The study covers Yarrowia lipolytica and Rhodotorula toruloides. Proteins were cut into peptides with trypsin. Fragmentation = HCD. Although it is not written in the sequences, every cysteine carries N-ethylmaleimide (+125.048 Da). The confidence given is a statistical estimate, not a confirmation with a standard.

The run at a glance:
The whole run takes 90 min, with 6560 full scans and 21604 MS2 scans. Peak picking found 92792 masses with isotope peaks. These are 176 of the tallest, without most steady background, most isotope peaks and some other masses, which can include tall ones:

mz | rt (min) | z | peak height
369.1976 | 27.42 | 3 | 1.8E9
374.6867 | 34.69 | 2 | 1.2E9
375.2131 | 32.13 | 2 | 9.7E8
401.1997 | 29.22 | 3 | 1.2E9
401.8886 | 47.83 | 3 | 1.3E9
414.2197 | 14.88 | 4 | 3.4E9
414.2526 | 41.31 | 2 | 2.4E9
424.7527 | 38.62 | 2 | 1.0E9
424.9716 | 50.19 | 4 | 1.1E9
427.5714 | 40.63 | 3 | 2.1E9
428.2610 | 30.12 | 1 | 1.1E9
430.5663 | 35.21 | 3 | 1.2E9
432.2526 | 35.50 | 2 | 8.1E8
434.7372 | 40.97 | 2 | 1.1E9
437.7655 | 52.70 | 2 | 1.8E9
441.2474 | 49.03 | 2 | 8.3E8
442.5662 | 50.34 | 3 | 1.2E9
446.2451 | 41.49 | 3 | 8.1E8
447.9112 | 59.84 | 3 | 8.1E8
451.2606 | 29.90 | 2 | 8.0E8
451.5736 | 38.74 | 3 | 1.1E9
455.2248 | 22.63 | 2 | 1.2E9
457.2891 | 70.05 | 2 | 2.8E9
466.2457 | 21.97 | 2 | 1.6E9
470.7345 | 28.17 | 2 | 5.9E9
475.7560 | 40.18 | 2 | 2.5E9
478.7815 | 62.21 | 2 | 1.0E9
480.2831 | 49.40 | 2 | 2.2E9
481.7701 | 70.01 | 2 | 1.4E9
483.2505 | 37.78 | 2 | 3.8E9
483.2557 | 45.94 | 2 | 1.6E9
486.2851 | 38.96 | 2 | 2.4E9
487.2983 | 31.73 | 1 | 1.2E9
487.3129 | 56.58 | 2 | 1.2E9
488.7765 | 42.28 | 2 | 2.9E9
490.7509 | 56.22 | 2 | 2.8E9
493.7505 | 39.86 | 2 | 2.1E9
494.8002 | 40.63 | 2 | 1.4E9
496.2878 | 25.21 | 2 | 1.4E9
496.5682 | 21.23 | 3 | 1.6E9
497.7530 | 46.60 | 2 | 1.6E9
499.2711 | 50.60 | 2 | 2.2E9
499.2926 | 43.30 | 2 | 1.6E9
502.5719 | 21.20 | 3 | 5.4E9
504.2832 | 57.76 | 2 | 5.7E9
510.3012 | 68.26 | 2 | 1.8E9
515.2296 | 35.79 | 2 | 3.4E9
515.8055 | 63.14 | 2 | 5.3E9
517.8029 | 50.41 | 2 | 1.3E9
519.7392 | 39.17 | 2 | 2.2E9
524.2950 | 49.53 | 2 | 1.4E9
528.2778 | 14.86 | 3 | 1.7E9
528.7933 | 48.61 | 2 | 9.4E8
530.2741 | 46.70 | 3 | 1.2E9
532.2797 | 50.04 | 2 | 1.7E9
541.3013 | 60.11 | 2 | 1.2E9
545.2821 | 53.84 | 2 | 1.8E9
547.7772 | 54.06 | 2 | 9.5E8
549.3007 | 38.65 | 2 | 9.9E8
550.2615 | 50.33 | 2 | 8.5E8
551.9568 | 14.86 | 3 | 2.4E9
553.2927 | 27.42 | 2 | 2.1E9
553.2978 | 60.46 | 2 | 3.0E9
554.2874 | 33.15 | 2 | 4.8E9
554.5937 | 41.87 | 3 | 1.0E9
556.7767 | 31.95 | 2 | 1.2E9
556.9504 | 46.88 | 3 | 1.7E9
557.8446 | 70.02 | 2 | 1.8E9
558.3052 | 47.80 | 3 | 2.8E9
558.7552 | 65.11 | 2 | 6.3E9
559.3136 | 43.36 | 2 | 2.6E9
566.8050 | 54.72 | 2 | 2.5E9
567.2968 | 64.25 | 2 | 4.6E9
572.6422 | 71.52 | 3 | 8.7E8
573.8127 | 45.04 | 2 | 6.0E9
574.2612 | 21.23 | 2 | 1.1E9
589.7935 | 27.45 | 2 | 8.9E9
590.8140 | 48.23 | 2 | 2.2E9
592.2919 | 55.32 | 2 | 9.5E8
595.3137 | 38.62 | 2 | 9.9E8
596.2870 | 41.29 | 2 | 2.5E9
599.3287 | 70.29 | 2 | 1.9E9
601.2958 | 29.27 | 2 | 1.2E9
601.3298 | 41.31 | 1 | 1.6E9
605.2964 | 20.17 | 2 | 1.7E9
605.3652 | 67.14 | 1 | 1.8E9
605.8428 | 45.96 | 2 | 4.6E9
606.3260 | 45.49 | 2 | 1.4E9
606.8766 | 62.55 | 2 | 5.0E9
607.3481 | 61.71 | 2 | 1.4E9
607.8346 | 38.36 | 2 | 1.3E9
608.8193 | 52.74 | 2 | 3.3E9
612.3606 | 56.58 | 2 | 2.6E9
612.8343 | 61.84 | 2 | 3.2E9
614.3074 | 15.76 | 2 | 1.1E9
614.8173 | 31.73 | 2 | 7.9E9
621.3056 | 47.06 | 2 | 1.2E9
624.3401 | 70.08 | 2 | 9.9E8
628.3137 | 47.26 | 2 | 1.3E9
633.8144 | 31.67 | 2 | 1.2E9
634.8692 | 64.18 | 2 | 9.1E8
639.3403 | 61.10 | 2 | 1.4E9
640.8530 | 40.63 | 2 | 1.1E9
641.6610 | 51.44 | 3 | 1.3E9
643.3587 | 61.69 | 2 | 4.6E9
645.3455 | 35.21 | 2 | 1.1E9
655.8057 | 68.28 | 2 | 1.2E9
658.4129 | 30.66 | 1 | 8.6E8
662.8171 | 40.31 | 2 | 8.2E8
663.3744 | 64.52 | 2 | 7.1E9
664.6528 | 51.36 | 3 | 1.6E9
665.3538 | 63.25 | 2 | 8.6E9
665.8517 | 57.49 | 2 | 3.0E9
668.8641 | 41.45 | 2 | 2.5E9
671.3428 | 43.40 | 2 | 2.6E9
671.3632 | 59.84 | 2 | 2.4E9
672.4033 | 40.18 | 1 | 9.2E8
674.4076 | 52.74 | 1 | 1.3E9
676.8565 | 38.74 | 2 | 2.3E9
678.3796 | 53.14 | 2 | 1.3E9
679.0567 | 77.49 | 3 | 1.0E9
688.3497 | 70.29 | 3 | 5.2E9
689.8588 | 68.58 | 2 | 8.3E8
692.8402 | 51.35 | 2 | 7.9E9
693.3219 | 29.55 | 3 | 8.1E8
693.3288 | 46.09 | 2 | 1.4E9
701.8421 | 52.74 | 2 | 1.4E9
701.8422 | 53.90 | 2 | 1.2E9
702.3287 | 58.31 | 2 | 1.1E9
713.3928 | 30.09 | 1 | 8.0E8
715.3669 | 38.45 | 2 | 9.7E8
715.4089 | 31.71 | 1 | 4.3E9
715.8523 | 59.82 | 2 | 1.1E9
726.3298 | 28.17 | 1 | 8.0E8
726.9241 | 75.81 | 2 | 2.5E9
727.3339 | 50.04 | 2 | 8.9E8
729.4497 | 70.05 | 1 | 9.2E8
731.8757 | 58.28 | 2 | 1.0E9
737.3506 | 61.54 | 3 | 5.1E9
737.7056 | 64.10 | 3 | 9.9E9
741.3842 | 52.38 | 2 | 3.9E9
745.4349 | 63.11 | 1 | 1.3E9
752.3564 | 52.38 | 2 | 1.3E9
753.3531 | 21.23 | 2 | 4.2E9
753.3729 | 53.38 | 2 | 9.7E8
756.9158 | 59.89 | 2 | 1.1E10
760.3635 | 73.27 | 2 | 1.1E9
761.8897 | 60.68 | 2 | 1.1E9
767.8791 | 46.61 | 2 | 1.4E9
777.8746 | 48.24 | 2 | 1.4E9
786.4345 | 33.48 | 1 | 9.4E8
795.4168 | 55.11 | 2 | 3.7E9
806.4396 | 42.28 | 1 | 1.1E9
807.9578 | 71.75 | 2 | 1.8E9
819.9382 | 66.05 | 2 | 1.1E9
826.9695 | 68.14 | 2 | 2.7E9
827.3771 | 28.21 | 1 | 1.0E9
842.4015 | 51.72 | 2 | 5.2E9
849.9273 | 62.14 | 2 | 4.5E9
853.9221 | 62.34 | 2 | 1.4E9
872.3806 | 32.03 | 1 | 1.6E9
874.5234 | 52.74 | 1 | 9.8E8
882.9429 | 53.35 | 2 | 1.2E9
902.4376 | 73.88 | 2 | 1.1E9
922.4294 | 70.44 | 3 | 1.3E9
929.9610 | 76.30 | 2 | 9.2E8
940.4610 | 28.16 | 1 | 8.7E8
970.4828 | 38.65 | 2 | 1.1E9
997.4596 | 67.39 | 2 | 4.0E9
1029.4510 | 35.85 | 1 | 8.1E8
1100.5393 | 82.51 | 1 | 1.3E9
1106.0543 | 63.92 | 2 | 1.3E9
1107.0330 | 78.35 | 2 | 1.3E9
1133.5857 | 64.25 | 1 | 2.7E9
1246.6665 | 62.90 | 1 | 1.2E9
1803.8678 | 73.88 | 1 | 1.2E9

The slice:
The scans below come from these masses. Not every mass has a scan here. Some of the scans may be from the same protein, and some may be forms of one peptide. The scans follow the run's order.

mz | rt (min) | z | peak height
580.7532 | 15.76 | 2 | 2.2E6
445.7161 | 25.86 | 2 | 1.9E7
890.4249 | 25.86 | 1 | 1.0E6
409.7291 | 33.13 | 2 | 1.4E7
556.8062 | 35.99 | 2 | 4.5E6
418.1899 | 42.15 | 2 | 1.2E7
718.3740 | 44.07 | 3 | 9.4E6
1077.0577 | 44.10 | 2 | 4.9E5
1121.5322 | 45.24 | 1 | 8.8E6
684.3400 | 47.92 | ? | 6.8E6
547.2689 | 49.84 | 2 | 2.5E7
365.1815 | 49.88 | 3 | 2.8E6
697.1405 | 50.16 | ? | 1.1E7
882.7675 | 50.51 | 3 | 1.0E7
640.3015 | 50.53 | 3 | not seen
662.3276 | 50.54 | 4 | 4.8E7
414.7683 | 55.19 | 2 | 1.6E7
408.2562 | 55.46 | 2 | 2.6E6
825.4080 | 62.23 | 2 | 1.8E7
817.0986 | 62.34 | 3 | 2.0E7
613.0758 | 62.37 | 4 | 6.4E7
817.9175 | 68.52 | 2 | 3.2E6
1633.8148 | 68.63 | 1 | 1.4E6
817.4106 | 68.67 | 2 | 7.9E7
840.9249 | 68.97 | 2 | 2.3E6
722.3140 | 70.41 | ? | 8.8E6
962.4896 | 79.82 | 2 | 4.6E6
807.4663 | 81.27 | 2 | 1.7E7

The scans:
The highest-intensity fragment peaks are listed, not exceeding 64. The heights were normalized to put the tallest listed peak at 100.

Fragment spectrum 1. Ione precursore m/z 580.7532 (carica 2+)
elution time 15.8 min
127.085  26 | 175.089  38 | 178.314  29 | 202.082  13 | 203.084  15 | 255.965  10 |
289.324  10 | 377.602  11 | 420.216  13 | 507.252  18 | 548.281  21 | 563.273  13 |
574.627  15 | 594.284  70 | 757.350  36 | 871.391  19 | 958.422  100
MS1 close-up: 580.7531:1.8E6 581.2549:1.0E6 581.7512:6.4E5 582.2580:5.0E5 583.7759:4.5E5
Assigned peaks:
mz,ion
175.089,a2
202.082,int(SN)
203.084,b2
420.216,y4
507.252,y5
594.284,y6
757.350,y7
871.391,y8
958.422,y9
Call: AMSNYSSTSGR
P(correct): 99%

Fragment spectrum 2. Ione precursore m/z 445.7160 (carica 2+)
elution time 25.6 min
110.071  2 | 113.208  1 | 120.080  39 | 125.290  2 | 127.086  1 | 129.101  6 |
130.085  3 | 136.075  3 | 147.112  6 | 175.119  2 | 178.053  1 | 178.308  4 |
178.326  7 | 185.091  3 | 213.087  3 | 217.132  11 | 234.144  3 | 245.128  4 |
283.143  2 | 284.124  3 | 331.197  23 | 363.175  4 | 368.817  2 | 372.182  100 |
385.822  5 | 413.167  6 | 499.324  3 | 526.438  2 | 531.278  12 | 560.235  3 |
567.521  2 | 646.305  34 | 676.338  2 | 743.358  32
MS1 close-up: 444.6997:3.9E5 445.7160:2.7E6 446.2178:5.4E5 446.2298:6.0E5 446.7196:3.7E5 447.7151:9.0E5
Assigned peaks:
mz,ion
120.080,Imm-F
129.101,y1-H2O
130.085,y1-NH3
147.112,y1
185.091,int(PS)
213.087,int(PD)
217.132,a2
234.144,y2
245.128,b2
284.124,int(PDA)
331.197,y3
363.175,y7-H2O++
372.182,y7++
413.167,int(PDAE)
531.278,y5
560.235,b5
646.305,y6
743.358,y7
Call: FPDAEPSK
P(correct): 99%

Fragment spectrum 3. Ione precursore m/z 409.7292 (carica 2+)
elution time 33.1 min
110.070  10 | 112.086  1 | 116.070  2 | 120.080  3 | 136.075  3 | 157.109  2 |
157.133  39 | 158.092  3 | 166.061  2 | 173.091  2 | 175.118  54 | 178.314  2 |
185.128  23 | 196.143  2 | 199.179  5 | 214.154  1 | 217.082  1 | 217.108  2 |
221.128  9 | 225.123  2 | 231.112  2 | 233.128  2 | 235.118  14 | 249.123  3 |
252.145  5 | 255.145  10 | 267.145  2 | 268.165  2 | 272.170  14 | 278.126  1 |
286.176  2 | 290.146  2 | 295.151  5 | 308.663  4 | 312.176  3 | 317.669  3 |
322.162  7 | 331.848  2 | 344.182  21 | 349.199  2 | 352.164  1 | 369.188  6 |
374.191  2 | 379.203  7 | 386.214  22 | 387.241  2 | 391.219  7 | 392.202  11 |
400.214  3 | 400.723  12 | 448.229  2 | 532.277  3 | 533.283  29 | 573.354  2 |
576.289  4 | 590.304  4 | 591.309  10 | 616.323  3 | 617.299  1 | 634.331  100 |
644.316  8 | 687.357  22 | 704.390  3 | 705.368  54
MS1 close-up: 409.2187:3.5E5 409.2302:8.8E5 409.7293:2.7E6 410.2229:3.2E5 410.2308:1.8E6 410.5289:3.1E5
Assigned peaks:
mz,ion
112.086,Imm-R-NH3
120.080,Imm-F
157.109,y1-H2O
157.133,a2
158.092,y1-NH3
173.091,int(AT)
175.118,y1
185.128,b2
221.128,int(TF-CO)
231.112,int(TF-H2O)
249.123,int(TF)
255.145,y2-NH3
267.145,y4++
268.165,b3-H2O
272.170,y2
286.176,b3
308.663,y5-H2O++
317.669,y5++
344.182,y6-H2O++
369.188,y3-NH3
386.214,y3
400.723,precursor-H2O++
533.283,y4
616.323,y5-H2O
617.299,y5-NH3
634.331,y5
687.357,y6-H2O
705.368,y6
Call: LATFNPR
P(correct): 99%

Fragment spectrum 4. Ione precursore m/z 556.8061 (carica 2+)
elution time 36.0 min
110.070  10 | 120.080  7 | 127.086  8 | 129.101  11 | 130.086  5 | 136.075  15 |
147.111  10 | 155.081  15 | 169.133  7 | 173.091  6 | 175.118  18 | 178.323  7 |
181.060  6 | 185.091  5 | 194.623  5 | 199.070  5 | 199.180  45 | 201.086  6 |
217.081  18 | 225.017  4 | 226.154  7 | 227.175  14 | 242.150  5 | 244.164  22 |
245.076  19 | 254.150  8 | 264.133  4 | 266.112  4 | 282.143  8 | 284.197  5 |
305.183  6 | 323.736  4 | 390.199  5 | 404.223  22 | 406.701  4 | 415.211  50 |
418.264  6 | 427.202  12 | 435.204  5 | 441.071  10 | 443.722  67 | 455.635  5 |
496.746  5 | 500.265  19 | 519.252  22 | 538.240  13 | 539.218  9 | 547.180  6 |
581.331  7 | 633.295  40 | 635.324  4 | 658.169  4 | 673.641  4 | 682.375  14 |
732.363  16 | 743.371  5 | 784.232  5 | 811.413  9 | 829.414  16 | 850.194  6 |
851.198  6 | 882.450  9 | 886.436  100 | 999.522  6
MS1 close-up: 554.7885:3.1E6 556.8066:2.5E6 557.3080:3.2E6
Assigned peaks:
mz,ion
127.086,int(GP-CO)
155.081,int(GP)
175.118,y1
199.180,a2
227.175,b2
254.150,int(GPV)
284.197,b3
404.223,y4
406.701,y8-NH3++
415.211,y8++
435.204,y9-NH3++
443.722,y9++
500.265,y10++
519.252,y5
633.295,y6
732.363,y7
829.414,y8
886.436,y9
999.522,y10
Call: ILGPVNDAASR
P(correct): 99%

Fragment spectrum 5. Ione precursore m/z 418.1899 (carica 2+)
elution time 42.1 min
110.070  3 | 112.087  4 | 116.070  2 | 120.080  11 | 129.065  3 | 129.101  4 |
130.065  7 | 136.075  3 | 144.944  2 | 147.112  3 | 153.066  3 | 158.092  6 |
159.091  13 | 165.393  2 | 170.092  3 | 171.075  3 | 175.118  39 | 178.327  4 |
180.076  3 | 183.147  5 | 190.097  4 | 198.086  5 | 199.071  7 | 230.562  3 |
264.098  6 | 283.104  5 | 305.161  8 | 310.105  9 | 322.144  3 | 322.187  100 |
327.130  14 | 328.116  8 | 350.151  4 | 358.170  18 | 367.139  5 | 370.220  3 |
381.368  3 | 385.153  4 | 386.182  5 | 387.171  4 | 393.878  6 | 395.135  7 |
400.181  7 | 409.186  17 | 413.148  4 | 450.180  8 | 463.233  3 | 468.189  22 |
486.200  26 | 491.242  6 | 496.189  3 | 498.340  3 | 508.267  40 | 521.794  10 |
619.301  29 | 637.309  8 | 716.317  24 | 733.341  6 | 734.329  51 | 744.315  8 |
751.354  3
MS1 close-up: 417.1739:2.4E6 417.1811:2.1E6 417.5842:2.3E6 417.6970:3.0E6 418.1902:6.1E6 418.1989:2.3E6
Assigned peaks: none
Call: unknown

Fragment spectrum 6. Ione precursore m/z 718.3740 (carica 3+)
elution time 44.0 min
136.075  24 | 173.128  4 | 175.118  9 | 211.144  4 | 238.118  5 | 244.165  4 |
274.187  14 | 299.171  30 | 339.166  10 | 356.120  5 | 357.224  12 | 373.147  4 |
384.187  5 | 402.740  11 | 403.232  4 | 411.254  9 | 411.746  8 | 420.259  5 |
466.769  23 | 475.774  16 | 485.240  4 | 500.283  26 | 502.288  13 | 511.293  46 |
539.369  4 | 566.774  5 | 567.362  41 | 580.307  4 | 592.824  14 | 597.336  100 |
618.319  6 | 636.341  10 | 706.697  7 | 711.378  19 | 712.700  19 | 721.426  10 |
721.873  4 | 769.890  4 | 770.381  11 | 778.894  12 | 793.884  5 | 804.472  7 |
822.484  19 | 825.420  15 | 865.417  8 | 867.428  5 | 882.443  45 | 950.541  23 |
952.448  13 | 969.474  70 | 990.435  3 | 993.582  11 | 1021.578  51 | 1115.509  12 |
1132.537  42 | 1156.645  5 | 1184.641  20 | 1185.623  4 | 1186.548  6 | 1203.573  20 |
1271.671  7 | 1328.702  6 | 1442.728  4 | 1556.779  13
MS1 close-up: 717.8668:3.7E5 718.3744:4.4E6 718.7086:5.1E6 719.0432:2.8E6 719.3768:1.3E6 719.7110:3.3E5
Assigned peaks:
mz,ion
136.075,Imm-Y
173.128,a2
175.118,y1
211.144,int(PL)
274.187,y2
299.171,y5++
357.224,b3
373.147,int(SGNN)
384.187,int(PGTQ)
402.740,b8-H2O++
403.232,y3
411.746,b8++
466.769,b9-H2O++
475.774,b9++
485.240,y9++
500.283,y4
502.288,b10-H2O++
511.293,b10++
539.369,a5
566.774,y10++
567.362,b5
580.307,y5-NH3
592.824,b11++
597.336,y5
636.341,b12++
711.378,y6
712.700,precursor-NH3+++
721.873,b14++
769.890,b15-H2O++
770.381,b15-NH3++
778.894,b15++
793.884,y15++
804.472,b8-H2O
822.484,b8
825.420,y7
865.417,y8-NH3
867.428,b17-NH3++
882.443,y8
950.541,b9
952.448,y9-NH3
969.474,y9
993.582,a10
1021.578,b10
1115.509,y10-NH3
1132.537,y10
1156.645,a11
1184.641,b11
1186.548,y11-NH3
1203.573,y11
1271.671,b12
1328.702,b13
1442.728,b14
1556.779,b15
Call: SIRPLPGTQAYSGNNPPEVR
P(correct): 99%

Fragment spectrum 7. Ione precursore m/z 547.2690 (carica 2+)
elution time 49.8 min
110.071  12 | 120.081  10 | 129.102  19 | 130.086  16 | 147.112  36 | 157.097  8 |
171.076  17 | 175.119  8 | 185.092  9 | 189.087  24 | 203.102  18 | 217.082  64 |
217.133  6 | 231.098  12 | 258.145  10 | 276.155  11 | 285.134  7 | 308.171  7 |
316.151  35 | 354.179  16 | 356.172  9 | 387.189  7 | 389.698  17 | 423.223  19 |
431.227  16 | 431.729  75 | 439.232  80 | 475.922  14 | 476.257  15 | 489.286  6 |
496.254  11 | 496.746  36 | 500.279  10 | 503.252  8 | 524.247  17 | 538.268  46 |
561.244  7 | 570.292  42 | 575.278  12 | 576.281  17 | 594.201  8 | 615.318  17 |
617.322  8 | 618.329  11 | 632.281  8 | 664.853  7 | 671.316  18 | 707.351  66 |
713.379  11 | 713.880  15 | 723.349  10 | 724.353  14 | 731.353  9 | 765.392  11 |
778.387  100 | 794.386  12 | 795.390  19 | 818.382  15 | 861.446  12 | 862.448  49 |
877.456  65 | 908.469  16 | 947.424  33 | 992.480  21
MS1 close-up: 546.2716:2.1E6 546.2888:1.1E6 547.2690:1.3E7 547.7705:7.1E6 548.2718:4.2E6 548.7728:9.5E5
Assigned peaks:
mz,ion
110.071,Imm-H
120.081,Imm-F
129.102,y1-H2O
130.086,y1-NH3
147.112,y1
189.087,a2
217.082,b2
258.145,y2-H2O
276.155,y2
285.134,int(HF)
308.171,int(VAH)
316.151,b3
354.179,y5++
356.172,int(AHF)
387.189,b4
389.698,y6++
423.223,y3
439.232,y7++
496.254,a5
496.746,y8++
524.247,b5
538.268,precursor-H2O++
561.244,int(HFFE)
570.292,y4
671.316,b6
707.351,y5
778.387,y6
818.382,b7
877.456,y7
947.424,b8
992.480,y8
Call: TDVAHFFEK
P(correct): 99%

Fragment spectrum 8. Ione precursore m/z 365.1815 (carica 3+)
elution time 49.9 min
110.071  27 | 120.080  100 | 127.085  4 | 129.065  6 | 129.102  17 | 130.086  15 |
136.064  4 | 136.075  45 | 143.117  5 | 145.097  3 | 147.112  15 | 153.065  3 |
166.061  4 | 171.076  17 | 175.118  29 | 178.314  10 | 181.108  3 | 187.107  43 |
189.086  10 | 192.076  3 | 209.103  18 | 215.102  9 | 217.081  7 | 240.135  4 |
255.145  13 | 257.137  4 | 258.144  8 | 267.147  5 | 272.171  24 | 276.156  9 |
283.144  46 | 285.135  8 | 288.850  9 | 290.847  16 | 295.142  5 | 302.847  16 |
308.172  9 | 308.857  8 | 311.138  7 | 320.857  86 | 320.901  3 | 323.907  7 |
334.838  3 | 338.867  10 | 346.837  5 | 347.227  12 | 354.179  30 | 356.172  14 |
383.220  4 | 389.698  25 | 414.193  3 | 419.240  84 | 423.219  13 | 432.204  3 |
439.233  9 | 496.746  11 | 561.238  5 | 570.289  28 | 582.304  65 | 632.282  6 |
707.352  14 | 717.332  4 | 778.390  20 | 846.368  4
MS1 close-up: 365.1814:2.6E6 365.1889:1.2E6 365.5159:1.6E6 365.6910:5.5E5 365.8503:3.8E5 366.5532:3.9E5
Same neutral mass as scan 7, in a different charge state and at about the same time. Shared peaks include scan 7's y2, y4, y5, y5++, y6, y6++, y7++ and y8++.
Assigned peaks:
mz,ion
110.071,Imm-H
120.080,Imm-F
129.102,y1-H2O
130.086,y1-NH3
147.112,y1
189.086,a2
217.081,b2
258.144,y2-H2O
276.156,y2
308.172,int(VAH)
354.179,y5++
356.172,int(AHF)
389.698,y6++
432.204,int(HFF)
439.233,y7++
496.746,y8++
570.289,y4
707.352,y5
778.390,y6
Call: TDVAHFFEK
P(correct): 99%

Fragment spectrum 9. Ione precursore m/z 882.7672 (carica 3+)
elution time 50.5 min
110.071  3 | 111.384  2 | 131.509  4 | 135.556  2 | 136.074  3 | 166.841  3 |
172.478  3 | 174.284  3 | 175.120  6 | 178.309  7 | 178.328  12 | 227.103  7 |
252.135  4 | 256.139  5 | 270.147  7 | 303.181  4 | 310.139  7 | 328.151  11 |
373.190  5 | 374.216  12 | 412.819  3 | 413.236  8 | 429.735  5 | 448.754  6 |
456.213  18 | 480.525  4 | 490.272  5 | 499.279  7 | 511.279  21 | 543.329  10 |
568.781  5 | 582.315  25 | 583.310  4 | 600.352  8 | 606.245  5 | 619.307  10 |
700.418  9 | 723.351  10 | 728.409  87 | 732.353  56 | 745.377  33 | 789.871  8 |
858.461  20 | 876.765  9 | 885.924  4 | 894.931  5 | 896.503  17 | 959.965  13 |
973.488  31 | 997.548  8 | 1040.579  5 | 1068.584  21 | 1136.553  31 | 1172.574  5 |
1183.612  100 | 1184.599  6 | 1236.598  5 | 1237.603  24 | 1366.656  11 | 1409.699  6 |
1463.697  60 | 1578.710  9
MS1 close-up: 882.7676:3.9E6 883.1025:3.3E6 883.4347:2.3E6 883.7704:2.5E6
Assigned peaks:
mz,ion
110.071,Imm-H
136.074,Imm-Y
175.120,y1
227.103,int(PE)
252.135,int(PAT-H2O)
256.139,y4++
270.147,int(PAT)
303.181,y2
310.139,int(PET-H2O)
328.151,int(PET)
373.190,y6++
374.216,y3
413.236,b8++
429.735,y7++
448.754,b9++
456.213,int(PATAD)
490.272,b10-H2O++
499.279,b10++
511.279,y4
543.329,b5
568.781,y9++
582.315,y5
583.310,b12-H2O++
600.352,b6
606.245,int(PETYD)
619.307,y10++
700.418,a7
723.351,y12-H2O++
728.409,b7
732.353,y12++
745.377,y6
789.871,y13++
858.461,y7
876.765,precursor-H2O+++
885.924,b17-H2O++
894.931,b17++
896.503,b9
959.965,y17++
973.488,y8
997.548,b10
1068.584,b11
1136.553,y9
1172.574,b22++
1183.612,b12
1236.598,b23++
1237.603,y10
1366.656,y11
1409.699,b14
1463.697,y12
1578.710,y13
Call: RSVSLGQPATADPETYDLYAHAQR
P(correct): 99%

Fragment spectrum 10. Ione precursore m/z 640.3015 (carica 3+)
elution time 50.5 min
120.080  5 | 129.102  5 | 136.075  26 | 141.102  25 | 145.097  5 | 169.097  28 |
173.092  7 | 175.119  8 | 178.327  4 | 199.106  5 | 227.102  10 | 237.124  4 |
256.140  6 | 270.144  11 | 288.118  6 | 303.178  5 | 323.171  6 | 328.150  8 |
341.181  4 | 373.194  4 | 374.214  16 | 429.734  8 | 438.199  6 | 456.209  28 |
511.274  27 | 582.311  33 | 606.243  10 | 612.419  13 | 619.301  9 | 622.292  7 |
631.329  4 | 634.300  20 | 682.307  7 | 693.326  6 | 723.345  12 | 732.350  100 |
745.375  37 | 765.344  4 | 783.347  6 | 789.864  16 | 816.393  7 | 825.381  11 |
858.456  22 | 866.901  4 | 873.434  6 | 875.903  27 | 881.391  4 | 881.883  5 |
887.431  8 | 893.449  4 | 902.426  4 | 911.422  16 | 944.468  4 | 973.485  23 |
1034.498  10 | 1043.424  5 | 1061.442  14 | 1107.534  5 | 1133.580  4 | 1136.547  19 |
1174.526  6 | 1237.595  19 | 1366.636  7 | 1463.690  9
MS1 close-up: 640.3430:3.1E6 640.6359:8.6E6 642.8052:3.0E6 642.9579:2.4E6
Compared with scan 9, the neutral mass is about 727.40 Da lighter. Shared peaks include scan 9's y8, y9, y10, y10++, y11, y12, y12++ and y13++. Shifted by that mass: scan 9's b10 to 270.144 (b3 here), b11 to 341.181 (b4 here), b12 to 456.209 (b5 here), b14 to 682.307 (b7 here).
Assigned peaks:
mz,ion
136.075,Imm-Y
141.102,a2
145.097,int(AT-CO)
169.097,b2
173.092,int(AT)
175.119,y1
199.106,int(PE-CO)
227.102,int(PE)
256.140,y4++
270.144,b3
288.118,int(TAD)
303.178,y2
323.171,b4-H2O
328.150,int(PET)
341.181,b4
373.194,y6++
374.214,y3
429.734,y7++
438.199,b5-H2O
456.209,b5
511.274,y4
582.311,y5
606.243,int(PETYD)
619.301,y10++
634.300,precursor-H2O+++
682.307,b7
723.345,y12-H2O++
732.350,y12++
745.375,y6
765.344,b8-H2O
783.347,b8
789.864,y13++
825.381,y14++
858.456,y7
866.901,y15-H2O++
875.903,y15++
902.426,y16-H2O++
911.422,y16++
973.485,y8
1043.424,b10-H2O
1061.442,b10
1136.547,y9
1174.526,b11
1237.595,y10
1366.636,y11
1463.690,y12
Call: PATADPETYDLYAHAQR
P(correct): 99%

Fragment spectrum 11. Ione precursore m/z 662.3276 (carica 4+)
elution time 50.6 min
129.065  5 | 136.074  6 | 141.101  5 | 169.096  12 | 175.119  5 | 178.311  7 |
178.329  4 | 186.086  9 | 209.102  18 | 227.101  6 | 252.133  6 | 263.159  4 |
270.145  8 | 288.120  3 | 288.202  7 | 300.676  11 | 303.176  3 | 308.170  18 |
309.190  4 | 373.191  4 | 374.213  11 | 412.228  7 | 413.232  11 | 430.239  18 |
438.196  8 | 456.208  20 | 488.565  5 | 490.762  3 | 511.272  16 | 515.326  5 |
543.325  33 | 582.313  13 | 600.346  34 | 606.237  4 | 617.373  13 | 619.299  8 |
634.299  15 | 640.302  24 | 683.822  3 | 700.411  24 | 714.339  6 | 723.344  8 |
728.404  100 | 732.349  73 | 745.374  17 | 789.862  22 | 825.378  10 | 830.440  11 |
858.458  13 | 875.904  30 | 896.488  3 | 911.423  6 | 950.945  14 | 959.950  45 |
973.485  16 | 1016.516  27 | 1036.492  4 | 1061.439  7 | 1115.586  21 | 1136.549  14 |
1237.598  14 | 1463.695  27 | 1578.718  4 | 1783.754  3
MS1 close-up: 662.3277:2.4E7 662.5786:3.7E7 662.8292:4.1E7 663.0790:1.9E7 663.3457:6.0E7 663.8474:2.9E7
The same neutral mass as scan 9, at another charge and at about the same time. Shared peaks include that scan's y9, y10, y10++, y12, y12++, y13, y13++ and y17++.
Assigned peaks:
mz,ion
136.074,Imm-Y
141.101,int(PA-CO)
169.096,int(PA)
175.119,y1
186.086,int(GQ)
227.101,int(PE)
252.133,int(PAT-H2O)
263.159,b5-H2O++
270.145,int(PAT)
288.120,int(TAD)
300.676,b6++
303.176,y2
373.191,y6++
374.213,y3
412.228,b4-H2O
413.232,b8++
430.239,b4
456.208,int(PATAD)
488.565,y12+++
490.762,b10-NH3++
511.272,y4
515.326,a5
543.325,b5
582.313,y5
600.346,b6
606.237,int(PETYD)
619.299,y10++
640.302,y17+++
683.822,y11++
700.411,a7
723.344,y12-H2O++
728.404,b7
732.349,y12++
745.374,y6
789.862,y13++
825.378,y14++
858.458,y7
875.904,y15++
896.488,b9
911.423,y16++
950.945,y17-H2O++
959.950,y17++
973.485,y8
1136.549,y9
1237.598,y10
1463.695,y12
1578.718,y13
Call: RSVSLGQPATADPETYDLYAHAQR
P(correct): 99%
Probably mixed in: AHVWGIEQDLR (2+), giving b2 209.102, y2 288.202, b3 308.170, y7 830.440, y8 1016.516, y9 1115.586

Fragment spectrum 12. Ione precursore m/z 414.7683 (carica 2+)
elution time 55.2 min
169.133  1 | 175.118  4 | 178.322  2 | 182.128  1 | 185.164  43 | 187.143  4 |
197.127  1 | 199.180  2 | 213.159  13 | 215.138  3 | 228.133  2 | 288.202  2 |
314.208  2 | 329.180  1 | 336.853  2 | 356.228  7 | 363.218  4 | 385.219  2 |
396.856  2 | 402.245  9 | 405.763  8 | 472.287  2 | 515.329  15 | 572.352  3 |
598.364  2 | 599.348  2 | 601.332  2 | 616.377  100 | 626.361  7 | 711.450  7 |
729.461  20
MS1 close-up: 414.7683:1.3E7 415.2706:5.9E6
Assigned peaks:
mz,ion
175.118,y1
185.164,a2
187.143,int(LT-CO)
197.127,int(LT-H2O)
213.159,b2
215.138,int(LT)
228.133,int(LN)
288.202,y2
314.208,b3
329.180,int(TLN)
356.228,y6-H2O++
385.219,y3-NH3
402.245,y3
405.763,precursor-H2O++
515.329,y4
598.364,y5-H2O
599.348,y5-NH3
616.377,y5
711.450,y6-H2O
729.461,y6
Call: VLTLNLR
P(correct): 95%

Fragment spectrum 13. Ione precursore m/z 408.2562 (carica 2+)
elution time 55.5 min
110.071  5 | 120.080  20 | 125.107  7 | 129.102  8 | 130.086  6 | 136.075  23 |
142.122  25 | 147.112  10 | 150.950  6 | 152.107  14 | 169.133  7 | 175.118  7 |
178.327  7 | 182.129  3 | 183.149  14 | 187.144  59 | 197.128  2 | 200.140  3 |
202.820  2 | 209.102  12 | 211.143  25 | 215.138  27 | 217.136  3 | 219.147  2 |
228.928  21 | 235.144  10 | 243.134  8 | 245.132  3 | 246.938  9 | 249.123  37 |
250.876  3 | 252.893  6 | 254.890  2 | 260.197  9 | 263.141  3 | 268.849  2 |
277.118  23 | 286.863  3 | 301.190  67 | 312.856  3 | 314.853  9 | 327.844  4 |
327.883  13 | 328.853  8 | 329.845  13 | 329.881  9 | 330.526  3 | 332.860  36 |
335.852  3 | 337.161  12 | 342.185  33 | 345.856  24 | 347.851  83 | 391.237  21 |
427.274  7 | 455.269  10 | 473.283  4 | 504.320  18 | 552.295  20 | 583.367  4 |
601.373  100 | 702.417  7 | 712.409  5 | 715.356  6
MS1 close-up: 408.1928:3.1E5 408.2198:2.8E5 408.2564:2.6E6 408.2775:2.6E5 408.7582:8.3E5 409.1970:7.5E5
Assigned peaks:
mz,ion
129.102,y1-H2O
130.086,y1-NH3
147.112,y1
187.144,a2
197.128,b2-H2O
215.138,b2
260.197,y2
301.190,y5++
342.185,int(PLM)
391.237,y3
455.269,int(PLML)
504.320,y4
601.373,y5
702.417,y6
Call: LTPLMLK
P(correct): 98%

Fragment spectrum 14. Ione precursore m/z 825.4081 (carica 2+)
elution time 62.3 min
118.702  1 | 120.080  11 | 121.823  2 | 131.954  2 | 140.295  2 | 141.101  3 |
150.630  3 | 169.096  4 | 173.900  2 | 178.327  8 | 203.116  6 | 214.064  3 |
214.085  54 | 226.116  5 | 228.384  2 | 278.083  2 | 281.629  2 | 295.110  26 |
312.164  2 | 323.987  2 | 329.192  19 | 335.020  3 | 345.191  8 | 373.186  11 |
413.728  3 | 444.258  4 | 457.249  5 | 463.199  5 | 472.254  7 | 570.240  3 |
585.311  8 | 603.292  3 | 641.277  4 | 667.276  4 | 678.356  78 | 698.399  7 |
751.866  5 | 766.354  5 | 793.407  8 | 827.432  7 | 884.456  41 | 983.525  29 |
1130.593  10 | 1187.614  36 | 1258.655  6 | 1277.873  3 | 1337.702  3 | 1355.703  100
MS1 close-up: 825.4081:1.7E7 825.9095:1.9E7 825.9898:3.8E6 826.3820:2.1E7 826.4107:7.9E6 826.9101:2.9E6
Assigned peaks:
mz,ion
120.080,Imm-F
141.101,int(PA-CO)
169.096,int(PA)
226.116,int(QP)
295.110,b2
312.164,y3-NH3
329.192,y3
373.186,int(PAGF)
457.249,y4
463.199,b4
472.254,int(PAGFV)
585.311,y5
603.292,b6-CH4SO
678.356,y13++
698.399,y6
751.866,y14++
766.354,b7
793.407,precursor-CH4SO++
827.432,y7
884.456,y8
983.525,y9
1130.593,y10
1187.614,y11
1258.655,y12
1337.702,y13-H2O
1355.703,y13
Call: FM[Oxidation]PAGFVGEIQQPGR
P(correct): 99%

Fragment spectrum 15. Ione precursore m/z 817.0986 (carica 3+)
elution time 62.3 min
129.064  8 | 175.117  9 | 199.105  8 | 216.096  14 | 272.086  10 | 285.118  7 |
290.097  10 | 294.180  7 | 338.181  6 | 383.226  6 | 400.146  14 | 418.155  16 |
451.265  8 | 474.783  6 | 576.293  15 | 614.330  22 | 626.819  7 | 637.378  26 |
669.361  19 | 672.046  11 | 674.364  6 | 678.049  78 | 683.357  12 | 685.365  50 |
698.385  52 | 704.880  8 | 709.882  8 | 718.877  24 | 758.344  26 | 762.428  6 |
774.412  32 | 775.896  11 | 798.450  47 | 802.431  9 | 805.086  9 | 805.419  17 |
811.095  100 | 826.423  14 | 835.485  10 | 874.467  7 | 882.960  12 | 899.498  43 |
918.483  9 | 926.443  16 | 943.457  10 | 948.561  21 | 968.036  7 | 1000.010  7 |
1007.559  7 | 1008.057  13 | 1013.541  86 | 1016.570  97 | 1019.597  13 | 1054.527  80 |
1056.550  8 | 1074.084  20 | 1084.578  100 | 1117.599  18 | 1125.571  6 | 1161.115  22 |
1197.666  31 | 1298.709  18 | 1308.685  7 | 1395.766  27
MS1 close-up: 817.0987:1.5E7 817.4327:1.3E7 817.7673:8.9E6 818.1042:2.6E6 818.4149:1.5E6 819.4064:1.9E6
Assigned peaks:
mz,ion
129.064,b2
175.117,y1
199.105,int(PT)
216.096,b3
272.086,int(SSD-H2O)
285.118,b4-H2O
290.097,int(SSD)
338.181,y2
383.226,int(PTIA)
400.146,b5-H2O
418.155,b5
451.265,y3
576.293,b12++
614.330,y4
626.819,b13++
637.378,int(PSRPAK)
683.357,b14++
685.365,y5
698.385,y12++
709.882,b15-H2O++
718.877,b15++
758.344,b8
762.428,y13++
774.412,y21+++
775.896,b16++
798.450,y6
811.095,precursor-H2O+++
826.423,b17++
882.960,b18++
899.498,y7
918.483,b19++
926.443,b10
968.036,y17++
1000.010,b20++
1007.559,y18-H2O++
1008.057,y18-NH3++
1013.541,y8
1016.570,y18++
1054.527,b11
1056.550,b21++
1074.084,y19++
1084.578,y9
1117.599,y20++
1161.115,y21++
1197.666,y10
1298.709,y11
1395.766,y12
Call: GASSDPSRPAKPTIANTLAYIYR
P(correct): 99%

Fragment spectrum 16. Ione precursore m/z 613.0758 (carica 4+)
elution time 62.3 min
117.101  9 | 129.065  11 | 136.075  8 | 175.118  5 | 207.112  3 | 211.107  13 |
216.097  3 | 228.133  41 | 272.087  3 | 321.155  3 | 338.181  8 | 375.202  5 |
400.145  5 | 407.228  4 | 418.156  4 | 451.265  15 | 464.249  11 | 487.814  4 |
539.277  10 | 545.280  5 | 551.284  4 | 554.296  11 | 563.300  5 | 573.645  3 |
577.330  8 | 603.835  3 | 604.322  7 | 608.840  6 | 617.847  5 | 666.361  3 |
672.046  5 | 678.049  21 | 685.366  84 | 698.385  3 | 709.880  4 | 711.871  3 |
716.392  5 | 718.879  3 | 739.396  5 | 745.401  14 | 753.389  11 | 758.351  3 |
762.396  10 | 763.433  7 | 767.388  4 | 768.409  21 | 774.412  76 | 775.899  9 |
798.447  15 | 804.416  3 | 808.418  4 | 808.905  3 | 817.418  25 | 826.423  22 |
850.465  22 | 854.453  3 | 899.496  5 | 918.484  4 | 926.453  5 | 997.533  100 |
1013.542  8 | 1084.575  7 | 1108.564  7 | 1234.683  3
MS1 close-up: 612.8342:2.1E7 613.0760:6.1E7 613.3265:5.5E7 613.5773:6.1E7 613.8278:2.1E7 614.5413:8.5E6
The same neutral mass as scan 15, in a different charge state and at about the same time. Recurring here: scan 15's y3, y5, y6, y7, y8, y9, y12++ and y21+++.
Assigned peaks:
mz,ion
129.065,b2
136.075,Imm-Y
175.118,y1
216.097,b3
321.155,y2-NH3
338.181,y2
400.145,b5-H2O
418.156,b5
451.265,y3
551.284,b17+++
678.049,y18+++
685.366,y5
698.385,y12++
716.392,y19+++
718.879,b15++
745.401,y20+++
767.388,b16-NH3++
774.412,y21+++
775.899,b16++
798.447,y6
817.418,b17-H2O++
826.423,b17++
899.496,y7
918.484,b19++
1013.542,y8
1084.575,y9
Call: GASSDPSRPAKPTIANTLAYIYR
P(correct): 99%

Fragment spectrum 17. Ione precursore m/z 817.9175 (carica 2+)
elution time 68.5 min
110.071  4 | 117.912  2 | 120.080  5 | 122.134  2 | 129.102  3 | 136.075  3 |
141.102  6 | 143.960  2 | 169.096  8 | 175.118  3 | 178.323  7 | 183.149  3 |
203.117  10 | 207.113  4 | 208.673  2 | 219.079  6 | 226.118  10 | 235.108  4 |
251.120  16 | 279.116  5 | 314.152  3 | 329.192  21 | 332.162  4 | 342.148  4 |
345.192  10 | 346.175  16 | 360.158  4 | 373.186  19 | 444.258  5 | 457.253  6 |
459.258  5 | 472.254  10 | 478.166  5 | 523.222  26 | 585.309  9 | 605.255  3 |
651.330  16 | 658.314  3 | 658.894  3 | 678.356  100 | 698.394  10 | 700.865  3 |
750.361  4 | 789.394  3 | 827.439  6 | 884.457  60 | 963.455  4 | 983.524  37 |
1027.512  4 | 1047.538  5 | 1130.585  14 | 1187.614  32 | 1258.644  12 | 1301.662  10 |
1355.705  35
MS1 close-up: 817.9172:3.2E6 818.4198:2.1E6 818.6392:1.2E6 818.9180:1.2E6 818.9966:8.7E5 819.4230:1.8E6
Assigned peaks:
mz,ion
120.080,Imm-F
141.102,int(PA-CO)
169.096,int(PA)
175.118,y1
226.118,int(QP)
251.120,a2
279.116,b2
329.192,y3
373.186,int(PAGF)
457.253,y4
472.254,int(PAGFV)
585.309,y5
678.356,y13++
698.394,y6
750.361,b7
827.439,y7
884.457,y8
983.524,y9
1130.585,y10
1187.614,y11
1258.644,y12
1355.705,y13
Call: FMPAGFVGEIQQPGR selected as M+1
P(correct): 90%

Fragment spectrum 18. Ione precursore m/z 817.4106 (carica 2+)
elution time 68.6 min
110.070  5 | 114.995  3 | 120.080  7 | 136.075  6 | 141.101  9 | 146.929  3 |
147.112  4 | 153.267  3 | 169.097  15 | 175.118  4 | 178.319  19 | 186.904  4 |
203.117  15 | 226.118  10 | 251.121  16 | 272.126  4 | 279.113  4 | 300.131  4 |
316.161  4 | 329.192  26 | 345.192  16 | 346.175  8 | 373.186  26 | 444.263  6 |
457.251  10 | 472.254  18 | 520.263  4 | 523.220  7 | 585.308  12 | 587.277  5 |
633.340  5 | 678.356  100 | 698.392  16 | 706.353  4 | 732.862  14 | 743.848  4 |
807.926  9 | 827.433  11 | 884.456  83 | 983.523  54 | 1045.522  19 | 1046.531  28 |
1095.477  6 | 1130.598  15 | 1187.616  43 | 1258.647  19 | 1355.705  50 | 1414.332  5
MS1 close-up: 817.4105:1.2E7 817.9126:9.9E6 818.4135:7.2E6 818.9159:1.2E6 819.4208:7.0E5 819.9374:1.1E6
Relative to scan 14, this peptide measures about 15.99 Da lighter. Shared peaks include scan 14's y7, y8, y9, y10, y11, y12, y13 and y13++. Moved by the same mass: that scan's b2 to 279.113.
Assigned peaks:
mz,ion
120.080,Imm-F
141.101,int(PA-CO)
169.097,int(PA)
175.118,y1
226.118,int(QP)
251.121,a2
279.113,b2
329.192,y3
373.186,int(PAGF)
457.251,y4
472.254,int(PAGFV)
585.308,y5
678.356,y13++
698.392,y6
827.433,y7
884.456,y8
983.523,y9
1130.598,y10
1187.616,y11
1258.647,y12
1355.705,y13
Call: FMPAGFVGEIQQPGR
P(correct): 99%

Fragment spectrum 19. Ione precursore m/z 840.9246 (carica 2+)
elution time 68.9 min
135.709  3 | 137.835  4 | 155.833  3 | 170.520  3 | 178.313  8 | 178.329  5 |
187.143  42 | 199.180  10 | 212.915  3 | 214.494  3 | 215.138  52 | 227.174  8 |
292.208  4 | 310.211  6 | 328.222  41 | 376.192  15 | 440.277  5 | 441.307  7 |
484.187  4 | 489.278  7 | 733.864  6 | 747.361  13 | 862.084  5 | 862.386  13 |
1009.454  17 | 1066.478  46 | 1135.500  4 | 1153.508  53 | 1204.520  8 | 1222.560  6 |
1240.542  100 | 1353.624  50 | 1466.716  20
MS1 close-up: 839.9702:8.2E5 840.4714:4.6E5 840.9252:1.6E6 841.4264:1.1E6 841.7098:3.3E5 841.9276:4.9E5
Assigned peaks:
mz,ion
187.143,a2
199.180,int(II-CO)
215.138,b2
227.174,int(II)
310.211,b3-H2O
328.222,b3
376.192,y4
441.307,b4
489.278,y5
733.864,y14++
747.361,y7
862.386,y8
1009.454,y9
1066.478,y10
1135.500,y11-H2O
1153.508,y11
1240.542,y12
1353.624,y13
1466.716,y14
Call: TIILSSGFDEEIGGSR
P(correct): 99%

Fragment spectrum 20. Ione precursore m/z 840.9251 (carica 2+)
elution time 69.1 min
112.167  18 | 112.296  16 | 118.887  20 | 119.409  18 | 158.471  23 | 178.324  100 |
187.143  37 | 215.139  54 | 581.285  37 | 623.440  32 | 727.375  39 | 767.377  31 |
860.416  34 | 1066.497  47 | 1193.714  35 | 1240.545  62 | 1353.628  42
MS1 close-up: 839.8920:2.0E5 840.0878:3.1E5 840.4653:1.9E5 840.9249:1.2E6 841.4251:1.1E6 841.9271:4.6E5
The same precursor as scan 19 and at about the same time. The peaks in common include that scan's b2, y10, y12 and y13.
Assigned peaks:
mz,ion
187.143,a2
215.139,b2
1066.497,y10
1240.545,y12
1353.628,y13
Call: TIILSSGFDEEIGGSR
P(correct): 90%

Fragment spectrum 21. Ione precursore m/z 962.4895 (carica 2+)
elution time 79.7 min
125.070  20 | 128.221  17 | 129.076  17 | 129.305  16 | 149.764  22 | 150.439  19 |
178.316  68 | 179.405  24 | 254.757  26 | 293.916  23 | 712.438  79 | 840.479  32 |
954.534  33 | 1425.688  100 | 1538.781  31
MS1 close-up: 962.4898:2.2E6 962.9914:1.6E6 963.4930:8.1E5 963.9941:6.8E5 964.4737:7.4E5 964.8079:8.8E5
Assigned peaks:
mz,ion
712.438,y6
840.479,y7
954.534,y8
1425.688,y11
1538.781,y12
Call: TVGGALGCWNQPIEVVR
P(correct): 90%

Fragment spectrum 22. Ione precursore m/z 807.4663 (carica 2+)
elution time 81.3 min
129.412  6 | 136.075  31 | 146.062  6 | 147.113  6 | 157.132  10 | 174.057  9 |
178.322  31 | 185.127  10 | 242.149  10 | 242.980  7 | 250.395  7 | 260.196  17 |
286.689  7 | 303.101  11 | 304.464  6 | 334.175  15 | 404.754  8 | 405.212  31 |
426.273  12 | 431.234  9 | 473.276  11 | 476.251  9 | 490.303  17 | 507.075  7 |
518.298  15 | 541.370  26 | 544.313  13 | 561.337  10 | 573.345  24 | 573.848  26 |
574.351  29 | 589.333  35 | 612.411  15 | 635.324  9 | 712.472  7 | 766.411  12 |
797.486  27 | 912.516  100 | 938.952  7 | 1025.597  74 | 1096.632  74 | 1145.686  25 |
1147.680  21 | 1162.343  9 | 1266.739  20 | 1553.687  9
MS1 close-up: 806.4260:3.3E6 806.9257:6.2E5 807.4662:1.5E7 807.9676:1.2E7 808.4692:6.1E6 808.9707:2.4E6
Assigned peaks: none
Call: no confident match

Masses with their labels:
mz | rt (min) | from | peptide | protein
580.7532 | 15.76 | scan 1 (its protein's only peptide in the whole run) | AMSNYSSTSGR | BY PROTMAP: gi|647398251|emb|CDR41975.1| RHTO0S06e08416g2_1 [Rhodosporidium toruloides] (A0A0K3CCC4) (rests on one peptide)
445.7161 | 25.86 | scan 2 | FPDAEPSK | BY PROTMAP: gi|472587995|gb|EMS25491.1| mitochondrial ribosomal small-subunit protein Mrp51 [Rhodosporidium toruloides NP11] gi|647401502|emb|CDR47792.1| RHTO0S15e01926g1_1 [Rhodosporidium toruloides] (A0A0K3CHU2)
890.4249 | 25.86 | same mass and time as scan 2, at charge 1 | FPDAEPSK | BY PROTMAP: gi|472587995|gb|EMS25491.1| mitochondrial ribosomal small-subunit protein Mrp51 [Rhodosporidium toruloides NP11] gi|647401502|emb|CDR47792.1| RHTO0S15e01926g1_1 [Rhodosporidium toruloides] (A0A0K3CHU2)
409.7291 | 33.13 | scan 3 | LATFNPR | BY PROTMAP: gi|472587995|gb|EMS25491.1| mitochondrial ribosomal small-subunit protein Mrp51 [Rhodosporidium toruloides NP11] gi|647401502|emb|CDR47792.1| RHTO0S15e01926g1_1 [Rhodosporidium toruloides] (A0A0K3CHU2)
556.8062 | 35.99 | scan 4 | ILGPVNDAASR | BY PROTMAP: gi|472587995|gb|EMS25491.1| mitochondrial ribosomal small-subunit protein Mrp51 [Rhodosporidium toruloides NP11] gi|647401502|emb|CDR47792.1| RHTO0S15e01926g1_1 [Rhodosporidium toruloides] (A0A0K3CHU2)
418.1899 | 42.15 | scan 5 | unlabelled | -
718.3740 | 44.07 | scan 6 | SIRPLPGTQAYSGNNPPEVR | BY PROTMAP: gi|472587995|gb|EMS25491.1| mitochondrial ribosomal small-subunit protein Mrp51 [Rhodosporidium toruloides NP11] gi|647401502|emb|CDR47792.1| RHTO0S15e01926g1_1 [Rhodosporidium toruloides] (A0A0K3CHU2)
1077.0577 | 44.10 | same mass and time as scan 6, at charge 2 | SIRPLPGTQAYSGNNPPEVR | BY PROTMAP: gi|472587995|gb|EMS25491.1| mitochondrial ribosomal small-subunit protein Mrp51 [Rhodosporidium toruloides NP11] gi|647401502|emb|CDR47792.1| RHTO0S15e01926g1_1 [Rhodosporidium toruloides] (A0A0K3CHU2)
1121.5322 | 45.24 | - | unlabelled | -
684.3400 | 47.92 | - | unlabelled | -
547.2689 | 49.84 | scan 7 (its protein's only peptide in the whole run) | TDVAHFFEK | Aspartic-type endopeptidase (A0A511KDK8) (rests on one peptide)
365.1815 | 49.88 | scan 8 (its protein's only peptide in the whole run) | TDVAHFFEK | Aspartic-type endopeptidase (A0A511KDK8) (rests on one peptide)
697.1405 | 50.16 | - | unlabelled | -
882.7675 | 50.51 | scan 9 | RSVSLGQPATADPETYDLYAHAQR | BY PROTMAP: gi|472587995|gb|EMS25491.1| mitochondrial ribosomal small-subunit protein Mrp51 [Rhodosporidium toruloides NP11] gi|647401502|emb|CDR47792.1| RHTO0S15e01926g1_1 [Rhodosporidium toruloides] (A0A0K3CHU2)
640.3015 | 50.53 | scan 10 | PATADPETYDLYAHAQR | BY PROTMAP: gi|472587995|gb|EMS25491.1| mitochondrial ribosomal small-subunit protein Mrp51 [Rhodosporidium toruloides NP11] gi|647401502|emb|CDR47792.1| RHTO0S15e01926g1_1 [Rhodosporidium toruloides] (A0A0K3CHU2)
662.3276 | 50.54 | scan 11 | RSVSLGQPATADPETYDLYAHAQR | BY PROTMAP: gi|472587995|gb|EMS25491.1| mitochondrial ribosomal small-subunit protein Mrp51 [Rhodosporidium toruloides NP11] gi|647401502|emb|CDR47792.1| RHTO0S15e01926g1_1 [Rhodosporidium toruloides] (A0A0K3CHU2)
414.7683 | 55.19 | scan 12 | VLTLNLR | RHTO0S12e02982g1_1 (A0A061BH55)
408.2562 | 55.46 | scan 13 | LTPLMLK | RHTO0S12e02982g1_1 (A0A061BH55)
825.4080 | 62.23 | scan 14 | FM[Oxidation]PAGFVGEIQQPGR | BY PROTMAP: gi|472587995|gb|EMS25491.1| mitochondrial ribosomal small-subunit protein Mrp51 [Rhodosporidium toruloides NP11] gi|647401502|emb|CDR47792.1| RHTO0S15e01926g1_1 [Rhodosporidium toruloides] (A0A0K3CHU2)
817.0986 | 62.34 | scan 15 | GASSDPSRPAKPTIANTLAYIYR | Mitochondrial carrier protein, tricarboxylate carrier (A0A511K838)
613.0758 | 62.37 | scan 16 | GASSDPSRPAKPTIANTLAYIYR | Mitochondrial carrier protein, tricarboxylate carrier (A0A511K838)
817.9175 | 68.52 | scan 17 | FMPAGFVGEIQQPGR selected as M+1 | BY PROTMAP: gi|472587995|gb|EMS25491.1| mitochondrial ribosomal small-subunit protein Mrp51 [Rhodosporidium toruloides NP11] gi|647401502|emb|CDR47792.1| RHTO0S15e01926g1_1 [Rhodosporidium toruloides] (A0A0K3CHU2)
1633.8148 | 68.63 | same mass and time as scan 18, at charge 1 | FMPAGFVGEIQQPGR | BY PROTMAP: gi|472587995|gb|EMS25491.1| mitochondrial ribosomal small-subunit protein Mrp51 [Rhodosporidium toruloides NP11] gi|647401502|emb|CDR47792.1| RHTO0S15e01926g1_1 [Rhodosporidium toruloides] (A0A0K3CHU2)
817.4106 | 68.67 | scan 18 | FMPAGFVGEIQQPGR | BY PROTMAP: gi|472587995|gb|EMS25491.1| mitochondrial ribosomal small-subunit protein Mrp51 [Rhodosporidium toruloides NP11] gi|647401502|emb|CDR47792.1| RHTO0S15e01926g1_1 [Rhodosporidium toruloides] (A0A0K3CHU2)
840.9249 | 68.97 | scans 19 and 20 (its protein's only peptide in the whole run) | TIILSSGFDEEIGGSR | FGENESH: predicted gene_3.98 protein (A0A0K3CF28) (rests on one peptide)
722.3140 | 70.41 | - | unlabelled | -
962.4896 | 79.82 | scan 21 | TVGGALGCWNQPIEVVR | Mitochondrial carrier protein, tricarboxylate carrier (A0A511K838)
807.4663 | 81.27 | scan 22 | unlabelled | -

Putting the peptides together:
- Scans 2, 3, 4, 6, 9, 10, 11, 14, 17 and 18: 7 peptides of BY PROTMAP: gi|472587995|gb|EMS25491.1| mitochondrial ribosomal small-subunit protein Mrp51 [Rhodosporidium toruloides NP11] gi|647401502|emb|CDR47792.1| RHTO0S15e01926g1_1 [Rhodosporidium toruloides] (FGENESH: predicted gene_7.453, A0A0K3CHU2). These scans cover residues 24-30, 129-143, 244-267, 290-297, 335-345 and 459-478 of its 593 residues.
- Scans 12 and 13: 2 peptides of RHTO0S12e02982g1_1 (RHTO0S_12e02982g, A0A061BH55). These scans cover residues 116-122 and 131-137 of its 268 residues.
- Scans 15, 16 and 21: 2 peptides of Mitochondrial carrier protein, tricarboxylate carrier (Rt10032_c01g0519, A0A511K838). These scans cover residues 220-236 and 248-270 of its 311 residues.